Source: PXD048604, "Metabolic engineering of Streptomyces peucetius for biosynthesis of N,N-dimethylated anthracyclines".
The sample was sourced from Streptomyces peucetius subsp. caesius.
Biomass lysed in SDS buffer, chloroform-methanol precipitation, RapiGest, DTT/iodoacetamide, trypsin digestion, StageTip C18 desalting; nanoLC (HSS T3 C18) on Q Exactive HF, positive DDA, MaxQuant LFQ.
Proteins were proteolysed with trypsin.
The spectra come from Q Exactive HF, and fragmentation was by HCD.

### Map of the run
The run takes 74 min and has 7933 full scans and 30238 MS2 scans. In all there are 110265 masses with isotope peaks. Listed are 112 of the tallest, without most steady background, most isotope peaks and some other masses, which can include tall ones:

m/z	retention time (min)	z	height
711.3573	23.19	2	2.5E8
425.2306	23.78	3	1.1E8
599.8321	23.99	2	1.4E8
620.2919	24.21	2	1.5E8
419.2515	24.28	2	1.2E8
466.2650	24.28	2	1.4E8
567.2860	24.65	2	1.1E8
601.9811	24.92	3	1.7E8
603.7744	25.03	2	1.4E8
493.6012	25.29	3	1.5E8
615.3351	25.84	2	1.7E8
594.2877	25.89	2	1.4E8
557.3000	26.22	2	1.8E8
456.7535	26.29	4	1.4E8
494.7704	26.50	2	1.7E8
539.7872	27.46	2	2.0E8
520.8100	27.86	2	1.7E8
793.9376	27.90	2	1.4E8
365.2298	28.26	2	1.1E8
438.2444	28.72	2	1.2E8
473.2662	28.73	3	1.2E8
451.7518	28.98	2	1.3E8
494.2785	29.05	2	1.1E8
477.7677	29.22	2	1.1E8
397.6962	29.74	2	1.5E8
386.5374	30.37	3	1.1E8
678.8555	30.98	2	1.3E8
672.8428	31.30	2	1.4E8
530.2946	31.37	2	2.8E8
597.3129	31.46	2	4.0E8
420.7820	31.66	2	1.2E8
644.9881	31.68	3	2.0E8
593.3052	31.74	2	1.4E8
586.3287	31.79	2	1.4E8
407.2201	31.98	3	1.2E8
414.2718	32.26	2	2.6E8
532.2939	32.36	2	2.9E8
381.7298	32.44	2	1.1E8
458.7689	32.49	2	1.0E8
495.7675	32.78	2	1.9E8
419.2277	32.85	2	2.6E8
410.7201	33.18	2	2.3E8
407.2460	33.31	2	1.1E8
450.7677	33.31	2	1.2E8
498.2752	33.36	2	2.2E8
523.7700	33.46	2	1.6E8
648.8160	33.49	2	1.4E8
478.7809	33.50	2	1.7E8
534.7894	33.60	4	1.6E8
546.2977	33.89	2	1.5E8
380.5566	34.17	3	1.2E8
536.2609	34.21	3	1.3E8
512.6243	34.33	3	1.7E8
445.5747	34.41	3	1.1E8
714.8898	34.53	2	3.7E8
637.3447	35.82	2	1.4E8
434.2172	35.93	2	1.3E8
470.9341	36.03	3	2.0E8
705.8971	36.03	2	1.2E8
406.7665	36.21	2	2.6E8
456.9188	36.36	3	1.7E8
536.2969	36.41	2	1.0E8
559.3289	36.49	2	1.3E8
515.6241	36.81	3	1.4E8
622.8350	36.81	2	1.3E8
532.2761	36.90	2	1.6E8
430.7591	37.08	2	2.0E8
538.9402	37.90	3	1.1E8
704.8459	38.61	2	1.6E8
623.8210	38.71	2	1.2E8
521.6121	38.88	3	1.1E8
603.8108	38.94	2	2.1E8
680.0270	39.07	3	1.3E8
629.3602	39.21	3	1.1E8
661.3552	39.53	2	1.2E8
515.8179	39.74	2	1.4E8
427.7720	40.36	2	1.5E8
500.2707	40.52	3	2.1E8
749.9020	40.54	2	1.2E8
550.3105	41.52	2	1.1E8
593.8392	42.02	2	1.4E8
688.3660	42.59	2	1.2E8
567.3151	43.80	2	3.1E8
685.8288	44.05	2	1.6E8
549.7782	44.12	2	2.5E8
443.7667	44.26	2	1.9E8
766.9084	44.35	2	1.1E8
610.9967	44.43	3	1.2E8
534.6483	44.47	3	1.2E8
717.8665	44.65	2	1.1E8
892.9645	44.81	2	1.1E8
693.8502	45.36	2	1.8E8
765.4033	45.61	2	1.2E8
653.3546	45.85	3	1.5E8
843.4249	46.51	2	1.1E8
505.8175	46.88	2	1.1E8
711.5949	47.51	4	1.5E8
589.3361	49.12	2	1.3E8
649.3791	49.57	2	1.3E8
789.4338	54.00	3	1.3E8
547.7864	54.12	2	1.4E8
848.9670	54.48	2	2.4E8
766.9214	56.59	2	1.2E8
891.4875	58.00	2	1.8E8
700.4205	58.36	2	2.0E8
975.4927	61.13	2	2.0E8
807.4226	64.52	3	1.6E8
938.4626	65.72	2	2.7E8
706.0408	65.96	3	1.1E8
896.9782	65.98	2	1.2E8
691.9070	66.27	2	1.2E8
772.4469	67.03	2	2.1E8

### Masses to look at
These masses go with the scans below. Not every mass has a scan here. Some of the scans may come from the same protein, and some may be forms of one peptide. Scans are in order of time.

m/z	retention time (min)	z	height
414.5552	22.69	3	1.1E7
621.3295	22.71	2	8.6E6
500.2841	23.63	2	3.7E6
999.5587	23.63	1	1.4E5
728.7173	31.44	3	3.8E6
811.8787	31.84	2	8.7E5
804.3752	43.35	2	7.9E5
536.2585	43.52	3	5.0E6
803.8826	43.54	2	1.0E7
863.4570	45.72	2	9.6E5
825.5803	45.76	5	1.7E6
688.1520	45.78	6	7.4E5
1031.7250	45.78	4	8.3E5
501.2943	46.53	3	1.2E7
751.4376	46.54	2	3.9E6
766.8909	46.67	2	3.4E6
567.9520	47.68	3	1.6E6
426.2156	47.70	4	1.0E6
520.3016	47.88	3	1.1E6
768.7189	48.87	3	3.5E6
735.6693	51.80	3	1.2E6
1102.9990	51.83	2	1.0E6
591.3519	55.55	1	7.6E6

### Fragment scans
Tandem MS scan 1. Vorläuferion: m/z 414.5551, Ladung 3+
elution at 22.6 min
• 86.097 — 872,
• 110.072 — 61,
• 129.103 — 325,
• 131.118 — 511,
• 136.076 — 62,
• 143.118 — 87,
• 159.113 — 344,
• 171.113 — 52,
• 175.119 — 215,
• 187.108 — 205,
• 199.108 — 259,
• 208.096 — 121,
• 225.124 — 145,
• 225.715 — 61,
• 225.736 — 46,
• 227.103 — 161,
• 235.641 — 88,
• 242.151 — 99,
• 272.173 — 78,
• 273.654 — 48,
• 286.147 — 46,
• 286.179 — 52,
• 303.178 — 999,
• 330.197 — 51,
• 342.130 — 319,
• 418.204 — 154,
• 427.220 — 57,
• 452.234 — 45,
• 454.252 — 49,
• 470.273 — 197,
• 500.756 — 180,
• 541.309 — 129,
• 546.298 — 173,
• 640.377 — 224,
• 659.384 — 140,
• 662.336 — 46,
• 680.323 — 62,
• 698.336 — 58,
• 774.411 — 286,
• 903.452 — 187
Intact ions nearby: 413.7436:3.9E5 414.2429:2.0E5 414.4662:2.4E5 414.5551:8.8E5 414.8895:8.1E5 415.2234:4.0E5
Sequence: LQPEDIKDQR
Confidence: 99%
Explained peaks: 175.119: y_1 | 303.178: y_2 | 418.204: y_3 | 546.298: y_4 | 273.654: y_4^2+ | 659.384: y_5 | 330.197: y_5^2+ | 774.411: y_6 | 903.452: y_7 | 452.234: y_7^2+ | 500.756: y_8^2+ | 242.151: b_2 | 286.147: y_2-NH3 | 225.124: b_2-NH3 | 199.108: int(PE-CO) | 227.103: int(PE) | 342.130: int(PED) | 698.336: int(PEDIKD) | 86.097: L/I immonium

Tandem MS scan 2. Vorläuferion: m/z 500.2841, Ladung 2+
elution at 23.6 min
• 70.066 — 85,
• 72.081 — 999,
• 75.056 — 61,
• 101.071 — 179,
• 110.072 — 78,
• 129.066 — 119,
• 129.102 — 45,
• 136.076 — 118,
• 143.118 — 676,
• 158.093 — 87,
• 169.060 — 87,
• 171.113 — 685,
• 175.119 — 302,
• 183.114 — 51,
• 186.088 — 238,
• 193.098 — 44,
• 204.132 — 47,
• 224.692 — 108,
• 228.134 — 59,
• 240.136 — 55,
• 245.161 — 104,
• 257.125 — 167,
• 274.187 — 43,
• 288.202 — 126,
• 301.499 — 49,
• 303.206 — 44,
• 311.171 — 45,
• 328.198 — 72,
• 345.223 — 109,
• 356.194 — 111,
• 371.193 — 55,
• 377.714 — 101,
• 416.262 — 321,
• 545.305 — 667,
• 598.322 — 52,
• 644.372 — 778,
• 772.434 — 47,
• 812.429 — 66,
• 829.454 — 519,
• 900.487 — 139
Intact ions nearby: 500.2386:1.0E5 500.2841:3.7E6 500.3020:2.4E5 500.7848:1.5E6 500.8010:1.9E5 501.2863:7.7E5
Sequence: VAGQVEAAVR
Confidence: 99%
Explained peaks: 175.119: y_1 | 274.187: y_2 | 345.223: y_3 | 416.262: y_4 | 545.305: y_5 | 644.372: y_6 | 772.434: y_7 | 829.454: y_8 | 900.487: y_9 | 171.113: b_2 | 228.134: b_3 | 356.194: b_4 | 158.093: y_1-NH3 | 328.198: y_3-NH3 | 377.714: y_7-H2O^2+ | 812.429: y_8-NH3 | 143.118: a_2 | 129.066: int(AG) | 186.088: int(GQ) | 257.125: int(AGQ) | 371.193: int(VEAA) | 72.081: V immonium | 101.071: Q immonium

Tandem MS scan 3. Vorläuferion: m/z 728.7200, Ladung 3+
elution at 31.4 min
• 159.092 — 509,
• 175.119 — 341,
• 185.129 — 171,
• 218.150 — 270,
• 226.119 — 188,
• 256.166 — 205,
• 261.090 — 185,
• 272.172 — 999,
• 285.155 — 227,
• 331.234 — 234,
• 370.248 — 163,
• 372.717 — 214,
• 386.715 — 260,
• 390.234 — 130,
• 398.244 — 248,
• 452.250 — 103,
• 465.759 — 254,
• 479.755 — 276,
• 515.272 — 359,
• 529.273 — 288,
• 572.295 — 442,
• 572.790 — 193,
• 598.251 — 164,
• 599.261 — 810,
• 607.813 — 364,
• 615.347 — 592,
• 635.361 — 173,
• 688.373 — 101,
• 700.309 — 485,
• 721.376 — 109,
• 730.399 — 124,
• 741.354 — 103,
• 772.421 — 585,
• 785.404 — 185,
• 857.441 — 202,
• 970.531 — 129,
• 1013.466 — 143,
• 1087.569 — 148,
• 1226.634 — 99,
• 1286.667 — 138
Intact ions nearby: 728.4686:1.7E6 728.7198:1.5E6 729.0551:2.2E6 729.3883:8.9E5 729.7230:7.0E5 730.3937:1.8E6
Sequence: HIRVEHWANALNQPQTAAK
Confidence: 99%
Explained peaks: 218.150: y_2 | 390.234: y_4 | 615.347: y_6 | 857.441: y_8 | 970.531: y_9 | 635.361: b_5 | 772.421: b_6 | 386.715: b_6^2+ | 479.755: b_7^2+ | 515.272: b_8^2+ | 572.295: b_9^2+ | 607.813: b_10^2+ | 721.376: b_12^2+ | 785.404: b_13^2+ | 185.129: int(AL) | 226.119: int(QP) | 159.092: W immonium

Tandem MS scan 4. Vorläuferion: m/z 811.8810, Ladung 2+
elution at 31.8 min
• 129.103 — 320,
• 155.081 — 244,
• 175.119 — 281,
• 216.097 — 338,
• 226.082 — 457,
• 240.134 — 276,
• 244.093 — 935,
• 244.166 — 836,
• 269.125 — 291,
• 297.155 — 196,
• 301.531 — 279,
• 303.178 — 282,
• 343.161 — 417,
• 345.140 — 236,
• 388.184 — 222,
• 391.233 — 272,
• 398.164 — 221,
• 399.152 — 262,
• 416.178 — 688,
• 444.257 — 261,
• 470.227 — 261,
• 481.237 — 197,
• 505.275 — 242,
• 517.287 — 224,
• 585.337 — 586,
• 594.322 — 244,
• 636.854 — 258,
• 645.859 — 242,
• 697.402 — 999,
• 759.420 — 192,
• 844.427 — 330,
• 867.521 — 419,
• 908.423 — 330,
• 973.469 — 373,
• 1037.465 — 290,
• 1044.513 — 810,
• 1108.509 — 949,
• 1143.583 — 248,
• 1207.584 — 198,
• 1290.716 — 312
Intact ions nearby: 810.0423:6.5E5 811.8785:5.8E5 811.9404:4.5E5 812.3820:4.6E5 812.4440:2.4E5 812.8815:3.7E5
Sequence: ATNEVAEAM(ox)NANFPK
Confidence: 99%
Explained peaks: 244.166: y_2 | 391.233: y_3 | 505.275: y_4 | 908.423: y_8 | 1037.465: y_9 | 1108.509: y_10 | 1207.584: y_11 | 416.178: b_4 | 129.103: y_1-H2O | 844.427: y_8-CH4SO | 973.469: y_9-CH4SO | 1044.513: y_10-CH4SO | 1143.583: y_11-CH4SO | 155.081: b_2-H2O | 269.125: b_3-H2O | 398.164: b_4-H2O | 399.152: b_4-NH3 | 388.184: a_4 | 343.161: int(NEV) | 345.140: int(TNE)

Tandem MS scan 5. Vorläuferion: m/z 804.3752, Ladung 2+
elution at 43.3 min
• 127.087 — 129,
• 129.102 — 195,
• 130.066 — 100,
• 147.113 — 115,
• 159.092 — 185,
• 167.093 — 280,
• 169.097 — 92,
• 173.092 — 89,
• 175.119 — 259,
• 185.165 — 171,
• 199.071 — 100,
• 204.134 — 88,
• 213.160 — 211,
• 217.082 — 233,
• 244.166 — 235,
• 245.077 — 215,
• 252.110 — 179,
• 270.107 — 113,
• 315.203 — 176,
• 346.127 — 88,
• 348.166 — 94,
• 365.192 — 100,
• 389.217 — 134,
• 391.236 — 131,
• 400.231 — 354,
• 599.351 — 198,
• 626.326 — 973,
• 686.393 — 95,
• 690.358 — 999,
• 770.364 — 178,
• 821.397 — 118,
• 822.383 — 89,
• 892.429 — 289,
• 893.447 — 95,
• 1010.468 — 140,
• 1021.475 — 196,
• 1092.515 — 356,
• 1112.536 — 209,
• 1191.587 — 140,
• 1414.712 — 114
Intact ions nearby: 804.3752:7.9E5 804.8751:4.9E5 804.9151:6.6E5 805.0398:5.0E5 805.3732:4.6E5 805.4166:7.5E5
Sequence: ATN(deam)EVAEAMNANFPK
Confidence: 98%
Explained peaks: 147.113: y_1 | 244.166: y_2 | 391.236: y_3 | 690.358: y_6 | 821.397: y_7 | 892.429: y_8 | 1021.475: y_9 | 1092.515: y_10 | 1191.587: y_11 | 173.092: b_2 | 129.102: y_1-H2O | 270.107: b_3-H2O | 346.127: int(TN(deam)E)

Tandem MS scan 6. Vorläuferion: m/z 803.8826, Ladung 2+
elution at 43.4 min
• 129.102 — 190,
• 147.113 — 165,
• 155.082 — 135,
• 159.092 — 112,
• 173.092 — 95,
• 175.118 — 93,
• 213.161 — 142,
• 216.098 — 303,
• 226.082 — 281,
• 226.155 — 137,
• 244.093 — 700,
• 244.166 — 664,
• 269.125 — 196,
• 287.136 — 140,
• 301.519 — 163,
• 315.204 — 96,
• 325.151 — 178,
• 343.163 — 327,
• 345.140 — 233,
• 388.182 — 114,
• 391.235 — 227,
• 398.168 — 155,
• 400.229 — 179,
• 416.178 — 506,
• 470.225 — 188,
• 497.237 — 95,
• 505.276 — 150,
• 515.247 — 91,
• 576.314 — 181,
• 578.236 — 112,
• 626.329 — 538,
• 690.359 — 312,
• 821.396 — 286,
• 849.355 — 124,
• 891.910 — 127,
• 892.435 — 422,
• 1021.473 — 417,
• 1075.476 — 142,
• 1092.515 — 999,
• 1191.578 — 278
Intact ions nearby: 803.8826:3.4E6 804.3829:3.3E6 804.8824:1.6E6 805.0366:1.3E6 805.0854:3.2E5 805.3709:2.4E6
Compared with scan 5, this peptide measures about 0.99 Da lighter. Recurring here: that scan's y_2, y_3, y_6, y_7, y_8, y_9, y_10 and y_11.
Sequence: ATNEVAEAMNANFPK
Confidence: 99%
Explained peaks: 147.113: y_1 | 244.166: y_2 | 391.235: y_3 | 505.276: y_4 | 576.314: y_5 | 690.359: y_6 | 821.396: y_7 | 892.435: y_8 | 1021.473: y_9 | 1092.515: y_10 | 1191.578: y_11 | 173.092: b_2 | 287.136: b_3 | 416.178: b_4 | 515.247: b_5 | 129.102: y_1-H2O | 226.155: y_2-H2O | 1075.476: y_10-NH3 | 155.082: b_2-H2O | 269.125: b_3-H2O | 398.168: b_4-H2O | 497.237: b_5-H2O | 388.182: a_4 | 216.098: int(TN) | 226.082: int(NE-H2O) | 244.093: int(NE) | 325.151: int(NEV-H2O) | 343.163: int(NEV) | 345.140: int(TNE)

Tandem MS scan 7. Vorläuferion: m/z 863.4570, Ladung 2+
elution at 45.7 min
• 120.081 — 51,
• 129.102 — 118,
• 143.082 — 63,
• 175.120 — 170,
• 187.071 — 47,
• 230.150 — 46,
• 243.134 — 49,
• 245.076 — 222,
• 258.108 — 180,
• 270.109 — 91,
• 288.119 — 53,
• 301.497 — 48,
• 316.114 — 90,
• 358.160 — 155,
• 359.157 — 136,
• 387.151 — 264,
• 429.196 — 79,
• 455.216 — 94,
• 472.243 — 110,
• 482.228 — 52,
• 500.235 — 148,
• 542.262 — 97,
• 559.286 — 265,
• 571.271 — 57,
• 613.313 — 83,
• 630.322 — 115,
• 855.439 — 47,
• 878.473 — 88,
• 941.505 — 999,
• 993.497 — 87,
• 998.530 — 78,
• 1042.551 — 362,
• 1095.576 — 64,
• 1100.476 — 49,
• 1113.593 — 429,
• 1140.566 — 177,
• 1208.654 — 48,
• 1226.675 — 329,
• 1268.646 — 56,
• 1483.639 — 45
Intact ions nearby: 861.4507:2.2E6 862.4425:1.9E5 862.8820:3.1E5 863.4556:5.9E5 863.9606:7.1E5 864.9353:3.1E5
Sequence: none found

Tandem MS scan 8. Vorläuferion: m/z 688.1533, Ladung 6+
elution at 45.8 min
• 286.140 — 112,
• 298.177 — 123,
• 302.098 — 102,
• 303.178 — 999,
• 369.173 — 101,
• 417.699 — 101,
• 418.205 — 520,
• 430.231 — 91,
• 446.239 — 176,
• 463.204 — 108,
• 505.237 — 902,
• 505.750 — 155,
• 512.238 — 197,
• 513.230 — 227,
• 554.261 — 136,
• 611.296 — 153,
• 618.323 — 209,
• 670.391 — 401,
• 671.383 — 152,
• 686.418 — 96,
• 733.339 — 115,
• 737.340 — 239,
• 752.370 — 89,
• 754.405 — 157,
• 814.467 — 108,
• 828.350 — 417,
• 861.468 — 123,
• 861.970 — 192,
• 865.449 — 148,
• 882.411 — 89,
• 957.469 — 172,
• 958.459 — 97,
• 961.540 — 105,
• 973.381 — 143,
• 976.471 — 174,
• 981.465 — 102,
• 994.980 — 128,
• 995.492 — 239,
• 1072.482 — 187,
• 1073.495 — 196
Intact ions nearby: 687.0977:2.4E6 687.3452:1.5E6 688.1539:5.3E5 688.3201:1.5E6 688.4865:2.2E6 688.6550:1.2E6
Sequence: IC(cam)THVGC(cam)PISLYEQQTHHVLC(cam)PC(cam)HQSTFDLSDGAR
Confidence: 90%
Explained peaks: 303.178: y_3 | 418.205: y_4 | 505.237: y_5 | 618.323: y_6 | 981.465: y_9 | 611.296: b_5 | 828.350: b_7 | 463.204: b_8^2+ | 554.261: b_10-H2O^2+ | 298.177: int(PIS)

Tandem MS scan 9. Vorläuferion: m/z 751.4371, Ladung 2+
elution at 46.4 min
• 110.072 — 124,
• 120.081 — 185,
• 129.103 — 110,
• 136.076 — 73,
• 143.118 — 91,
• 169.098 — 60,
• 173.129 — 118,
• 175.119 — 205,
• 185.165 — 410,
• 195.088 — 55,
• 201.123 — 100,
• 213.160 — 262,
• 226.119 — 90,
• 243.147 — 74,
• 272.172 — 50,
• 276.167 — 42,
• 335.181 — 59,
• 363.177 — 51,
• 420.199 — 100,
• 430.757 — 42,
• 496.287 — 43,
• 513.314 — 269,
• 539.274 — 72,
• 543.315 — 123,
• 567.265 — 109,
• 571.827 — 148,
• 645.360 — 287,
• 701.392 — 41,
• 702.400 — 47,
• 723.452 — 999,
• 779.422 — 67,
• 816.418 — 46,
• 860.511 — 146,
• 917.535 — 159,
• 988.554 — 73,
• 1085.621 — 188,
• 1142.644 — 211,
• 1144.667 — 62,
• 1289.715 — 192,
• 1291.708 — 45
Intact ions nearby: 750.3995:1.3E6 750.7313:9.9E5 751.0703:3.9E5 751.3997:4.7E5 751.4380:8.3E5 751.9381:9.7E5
Sequence: VIFGPAGHPLPQLR
Confidence: 99%
Explained peaks: 175.119: y_1 | 513.314: y_4 | 723.452: y_6 | 860.511: y_7 | 430.757: y_7^2+ | 917.535: y_8 | 1085.621: y_10 | 543.315: y_10^2+ | 1142.644: y_11 | 571.827: y_11^2+ | 1289.715: y_12 | 645.360: y_12^2+ | 213.160: b_2 | 779.422: b_8 | 496.287: b_5-H2O | 185.165: a_2 | 169.098: int(PA) | 195.088: int(GH) | 226.119: int(PQ) | 363.177: int(PAGH) | 110.072: H immonium | 120.081: F immonium

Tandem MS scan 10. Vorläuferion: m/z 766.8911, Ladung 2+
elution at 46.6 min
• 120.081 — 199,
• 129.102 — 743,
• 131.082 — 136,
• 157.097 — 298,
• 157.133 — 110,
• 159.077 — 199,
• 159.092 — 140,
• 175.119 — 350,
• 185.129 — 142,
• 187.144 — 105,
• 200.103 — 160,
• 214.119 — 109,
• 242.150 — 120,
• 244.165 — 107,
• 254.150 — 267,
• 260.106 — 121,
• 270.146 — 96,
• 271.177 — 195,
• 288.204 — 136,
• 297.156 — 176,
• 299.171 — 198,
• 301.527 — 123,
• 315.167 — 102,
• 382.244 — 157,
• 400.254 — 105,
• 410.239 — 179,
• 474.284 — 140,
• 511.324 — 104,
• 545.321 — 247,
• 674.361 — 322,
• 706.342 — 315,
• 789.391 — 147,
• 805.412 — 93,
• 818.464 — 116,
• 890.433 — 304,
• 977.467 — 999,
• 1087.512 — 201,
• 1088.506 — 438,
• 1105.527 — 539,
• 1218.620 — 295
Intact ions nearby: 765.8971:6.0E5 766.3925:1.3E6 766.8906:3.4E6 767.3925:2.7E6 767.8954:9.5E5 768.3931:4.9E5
Sequence: GVGTLQSTDEAWLR
Confidence: 99%
Explained peaks: 175.119: y_1 | 288.204: y_2 | 474.284: y_3 | 545.321: y_4 | 674.361: y_5 | 789.391: y_6 | 890.433: y_7 | 977.467: y_8 | 1105.527: y_9 | 1218.620: y_10 | 157.097: b_2 | 214.119: b_3 | 315.167: b_4 | 271.177: y_2-NH3 | 1087.512: y_9-H2O | 1088.506: y_9-NH3 | 297.156: b_4-H2O | 410.239: b_5-H2O | 129.102: a_2 | 131.082: int(GT-CO) | 159.077: int(GT) | 242.150: int(LQ) | 159.092: W immonium

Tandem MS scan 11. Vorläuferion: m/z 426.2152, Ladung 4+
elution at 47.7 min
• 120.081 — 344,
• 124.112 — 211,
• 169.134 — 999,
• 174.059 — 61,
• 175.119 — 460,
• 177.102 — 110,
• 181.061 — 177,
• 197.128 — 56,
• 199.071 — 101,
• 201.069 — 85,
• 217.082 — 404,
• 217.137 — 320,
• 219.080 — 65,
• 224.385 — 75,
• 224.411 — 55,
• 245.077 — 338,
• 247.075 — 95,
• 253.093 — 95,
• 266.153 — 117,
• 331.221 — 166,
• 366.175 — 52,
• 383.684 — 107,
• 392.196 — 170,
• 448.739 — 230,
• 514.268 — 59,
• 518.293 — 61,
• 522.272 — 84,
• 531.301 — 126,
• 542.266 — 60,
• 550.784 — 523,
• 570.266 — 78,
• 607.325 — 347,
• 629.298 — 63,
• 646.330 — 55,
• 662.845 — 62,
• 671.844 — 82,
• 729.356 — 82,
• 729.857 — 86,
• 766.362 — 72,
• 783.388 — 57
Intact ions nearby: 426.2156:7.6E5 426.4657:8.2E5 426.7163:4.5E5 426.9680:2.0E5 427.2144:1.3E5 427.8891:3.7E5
Sequence: LMDELGFLHDAERR
Confidence: 99%
Explained peaks: 175.119: y_1 | 331.221: y_2 | 531.301: y_4 | 266.153: y_4^2+ | 646.330: y_5 | 783.388: y_6 | 392.196: y_6^2+ | 448.739: y_7^2+ | 522.272: y_8^2+ | 550.784: y_9^2+ | 607.325: y_10^2+ | 671.844: y_11^2+ | 729.356: y_12^2+ | 514.268: y_4-NH3 | 629.298: y_5-NH3 | 766.362: y_6-NH3 | 383.684: y_6-NH3^2+ | 542.266: y_9-NH3^2+ | 662.845: y_11-H2O^2+ | 217.137: a_2 | 217.082: int(DE-CO) | 219.080: int(MD-CO) | 245.077: int(DE) | 247.075: int(MD) | 253.093: int(HD) | 366.175: int(LHD) | 120.081: F immonium | 729.857: y_12^2+ M+1

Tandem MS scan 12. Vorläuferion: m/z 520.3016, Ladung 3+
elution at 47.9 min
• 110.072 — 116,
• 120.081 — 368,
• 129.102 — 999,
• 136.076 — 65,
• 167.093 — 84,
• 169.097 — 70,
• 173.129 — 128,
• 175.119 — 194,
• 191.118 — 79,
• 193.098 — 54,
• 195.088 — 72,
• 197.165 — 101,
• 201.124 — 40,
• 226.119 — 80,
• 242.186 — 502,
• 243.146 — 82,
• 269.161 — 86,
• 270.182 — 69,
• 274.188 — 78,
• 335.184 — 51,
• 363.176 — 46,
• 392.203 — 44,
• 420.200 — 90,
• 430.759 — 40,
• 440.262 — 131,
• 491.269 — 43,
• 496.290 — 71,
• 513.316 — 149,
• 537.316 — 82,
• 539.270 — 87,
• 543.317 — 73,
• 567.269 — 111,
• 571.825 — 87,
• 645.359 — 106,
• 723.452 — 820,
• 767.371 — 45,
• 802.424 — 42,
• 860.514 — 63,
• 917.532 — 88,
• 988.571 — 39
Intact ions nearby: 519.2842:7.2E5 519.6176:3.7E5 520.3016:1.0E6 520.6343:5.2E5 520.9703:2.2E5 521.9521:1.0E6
Compared with scan 9, this peptide measures about 57.02 Da heavier. Recurring here: scan 9's y_4, y_6, y_7, y_7^2+, y_8, y_10^2+, y_11^2+ and y_12^2+. Moved by the same mass: that scan's b_2 to 270.182.
Sequence: (cam)-VIFGPAGHPLPQLR
Confidence: 65%
Explained peaks: 175.119: y_1 | 513.316: y_4 | 723.452: y_6 | 860.514: y_7 | 430.759: y_7^2+ | 917.532: y_8 | 988.571: y_9 | 543.317: y_10^2+ | 571.825: y_11^2+ | 645.359: y_12^2+ | 270.182: b_2 | 496.290: y_4-NH3 | 129.102: a_1 | 242.186: a_2 | 167.093: int(GH-CO) | 169.097: int(PA) | 195.088: int(GH) | 226.119: int(PQ) | 363.176: int(PAGH) | 110.072: H immonium | 120.081: F immonium

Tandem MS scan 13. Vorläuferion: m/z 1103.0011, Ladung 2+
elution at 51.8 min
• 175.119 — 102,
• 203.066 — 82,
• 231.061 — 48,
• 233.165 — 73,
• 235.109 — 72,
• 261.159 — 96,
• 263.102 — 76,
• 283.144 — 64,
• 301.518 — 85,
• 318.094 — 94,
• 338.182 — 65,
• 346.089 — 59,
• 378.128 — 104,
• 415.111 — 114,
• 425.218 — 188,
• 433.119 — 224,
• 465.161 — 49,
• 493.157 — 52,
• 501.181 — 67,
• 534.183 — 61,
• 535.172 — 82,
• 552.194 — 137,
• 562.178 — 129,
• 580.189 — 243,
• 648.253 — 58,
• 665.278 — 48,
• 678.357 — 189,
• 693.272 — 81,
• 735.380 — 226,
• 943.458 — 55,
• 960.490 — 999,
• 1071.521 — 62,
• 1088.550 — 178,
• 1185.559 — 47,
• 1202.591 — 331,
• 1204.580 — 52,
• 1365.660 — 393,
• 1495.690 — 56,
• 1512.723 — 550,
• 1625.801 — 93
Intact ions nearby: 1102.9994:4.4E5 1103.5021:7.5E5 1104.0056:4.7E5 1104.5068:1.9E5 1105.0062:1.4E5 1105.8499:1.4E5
Sequence: SDDDFIFYNQPQGPGVSYR
Confidence: 99%
Explained peaks: 175.119: y_1 | 338.182: y_2 | 425.218: y_3 | 678.357: y_6 | 735.380: y_7 | 960.490: y_9 | 1088.550: y_10 | 1202.591: y_11 | 1365.660: y_12 | 1512.723: y_13 | 1625.801: y_14 | 203.066: b_2 | 318.094: b_3 | 433.119: b_4 | 580.189: b_5 | 693.272: b_6 | 943.458: y_9-NH3 | 1071.521: y_10-NH3 | 1185.559: y_11-NH3 | 1495.690: y_13-NH3 | 415.111: b_4-H2O | 562.178: b_5-H2O | 552.194: a_5 | 665.278: a_6 | 231.061: int(DD) | 233.165: int(FI-CO) | 235.109: int(DF-CO) | 261.159: int(FI) | 263.102: int(DF) | 346.089: int(DDD) | 378.128: int(DDF) | 493.157: int(DDDF)

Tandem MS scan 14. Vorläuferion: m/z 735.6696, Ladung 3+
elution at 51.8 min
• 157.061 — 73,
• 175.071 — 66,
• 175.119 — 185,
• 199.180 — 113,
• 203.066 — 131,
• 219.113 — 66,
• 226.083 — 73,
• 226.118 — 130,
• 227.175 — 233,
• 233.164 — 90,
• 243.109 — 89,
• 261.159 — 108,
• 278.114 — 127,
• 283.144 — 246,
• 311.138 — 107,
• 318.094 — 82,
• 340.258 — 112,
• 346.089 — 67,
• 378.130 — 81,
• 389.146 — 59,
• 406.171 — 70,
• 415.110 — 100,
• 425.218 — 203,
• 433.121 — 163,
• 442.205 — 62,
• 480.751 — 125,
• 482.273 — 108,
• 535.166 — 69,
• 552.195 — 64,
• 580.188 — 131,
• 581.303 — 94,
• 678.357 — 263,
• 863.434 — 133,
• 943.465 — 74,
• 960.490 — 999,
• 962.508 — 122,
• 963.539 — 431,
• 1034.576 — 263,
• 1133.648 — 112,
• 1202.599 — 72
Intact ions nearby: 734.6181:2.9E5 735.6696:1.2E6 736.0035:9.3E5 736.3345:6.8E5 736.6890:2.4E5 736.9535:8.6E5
The same neutral mass as scan 13, at another charge and at about the same time. Shared peaks include that scan's b_3, b_4, b_5, y_1, y_3, y_6, y_9 and y_11.
Sequence: SDDDFIFYNQPQGPGVSYR
Confidence: 99%
Explained peaks: 175.119: y_1 | 425.218: y_3 | 581.303: y_5 | 678.357: y_6 | 863.434: y_8 | 960.490: y_9 | 480.751: y_9^2+ | 1202.599: y_11 | 203.066: b_2 | 318.094: b_3 | 433.121: b_4 | 580.188: b_5 | 943.465: y_9-NH3 | 415.110: b_4-H2O | 175.071: a_2 | 552.195: a_5 | 226.118: int(QP) | 233.164: int(FI-CO) | 243.109: int(NQ) | 261.159: int(FI) | 278.114: int(YN) | 283.144: int(FY-CO) | 311.138: int(FY) | 346.089: int(DDD) | 378.130: int(DDF) | 406.171: int(YNQ)

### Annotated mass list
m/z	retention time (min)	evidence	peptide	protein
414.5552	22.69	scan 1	LQPEDIKDQR	Cytochrome bc1 complex Rieske iron-sulfur subunit (A0ABY6I6T7)
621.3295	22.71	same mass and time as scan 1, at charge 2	LQPEDIKDQR	Cytochrome bc1 complex Rieske iron-sulfur subunit (A0ABY6I6T7)
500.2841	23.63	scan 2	VAGQVEAAVR	-
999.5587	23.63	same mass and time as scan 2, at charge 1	VAGQVEAAVR	-
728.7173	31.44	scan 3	HIRVEHWANALNQPQTAAK	-
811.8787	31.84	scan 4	ATNEVAEAM(ox)NANFPK	-
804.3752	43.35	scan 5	ATN(deam)EVAEAMNANFPK	-
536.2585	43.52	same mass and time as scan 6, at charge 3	ATNEVAEAMNANFPK	-
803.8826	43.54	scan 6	ATNEVAEAMNANFPK	-
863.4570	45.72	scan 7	unassigned	-
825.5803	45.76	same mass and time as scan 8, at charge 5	IC(cam)THVGC(cam)PISLYEQQTHHVLC(cam)PC(cam)HQSTFDLSDGAR	Cytochrome bc1 complex Rieske iron-sulfur subunit (A0ABY6I6T7)
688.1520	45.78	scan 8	IC(cam)THVGC(cam)PISLYEQQTHHVLC(cam)PC(cam)HQSTFDLSDGAR	Cytochrome bc1 complex Rieske iron-sulfur subunit (A0ABY6I6T7)
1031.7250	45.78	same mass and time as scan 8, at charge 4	IC(cam)THVGC(cam)PISLYEQQTHHVLC(cam)PC(cam)HQSTFDLSDGAR	Cytochrome bc1 complex Rieske iron-sulfur subunit (A0ABY6I6T7)
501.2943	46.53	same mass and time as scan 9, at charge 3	VIFGPAGHPLPQLR	Cytochrome bc1 complex Rieske iron-sulfur subunit (A0ABY6I6T7)
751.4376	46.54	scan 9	VIFGPAGHPLPQLR	Cytochrome bc1 complex Rieske iron-sulfur subunit (A0ABY6I6T7)
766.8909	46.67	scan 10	GVGTLQSTDEAWLR	-
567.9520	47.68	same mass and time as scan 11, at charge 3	LMDELGFLHDAERR	-
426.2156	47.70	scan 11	LMDELGFLHDAERR	-
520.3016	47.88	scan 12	(cam)-VIFGPAGHPLPQLR (uncertain)	Cytochrome bc1 complex Rieske iron-sulfur subunit (A0ABY6I6T7), if the peptide is right
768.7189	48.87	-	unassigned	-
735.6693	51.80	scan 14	SDDDFIFYNQPQGPGVSYR	-
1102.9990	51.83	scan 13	SDDDFIFYNQPQGPGVSYR	-
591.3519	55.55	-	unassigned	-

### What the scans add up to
- Scans 1, 8 and 9: 3 peptides of Cytochrome bc1 complex Rieske iron-sulfur subunit (OGH68_09435, A0ABY6I6T7). These scans cover residues 259-268 and 283-331 of its 358 residues. Scan 12 may belong here too.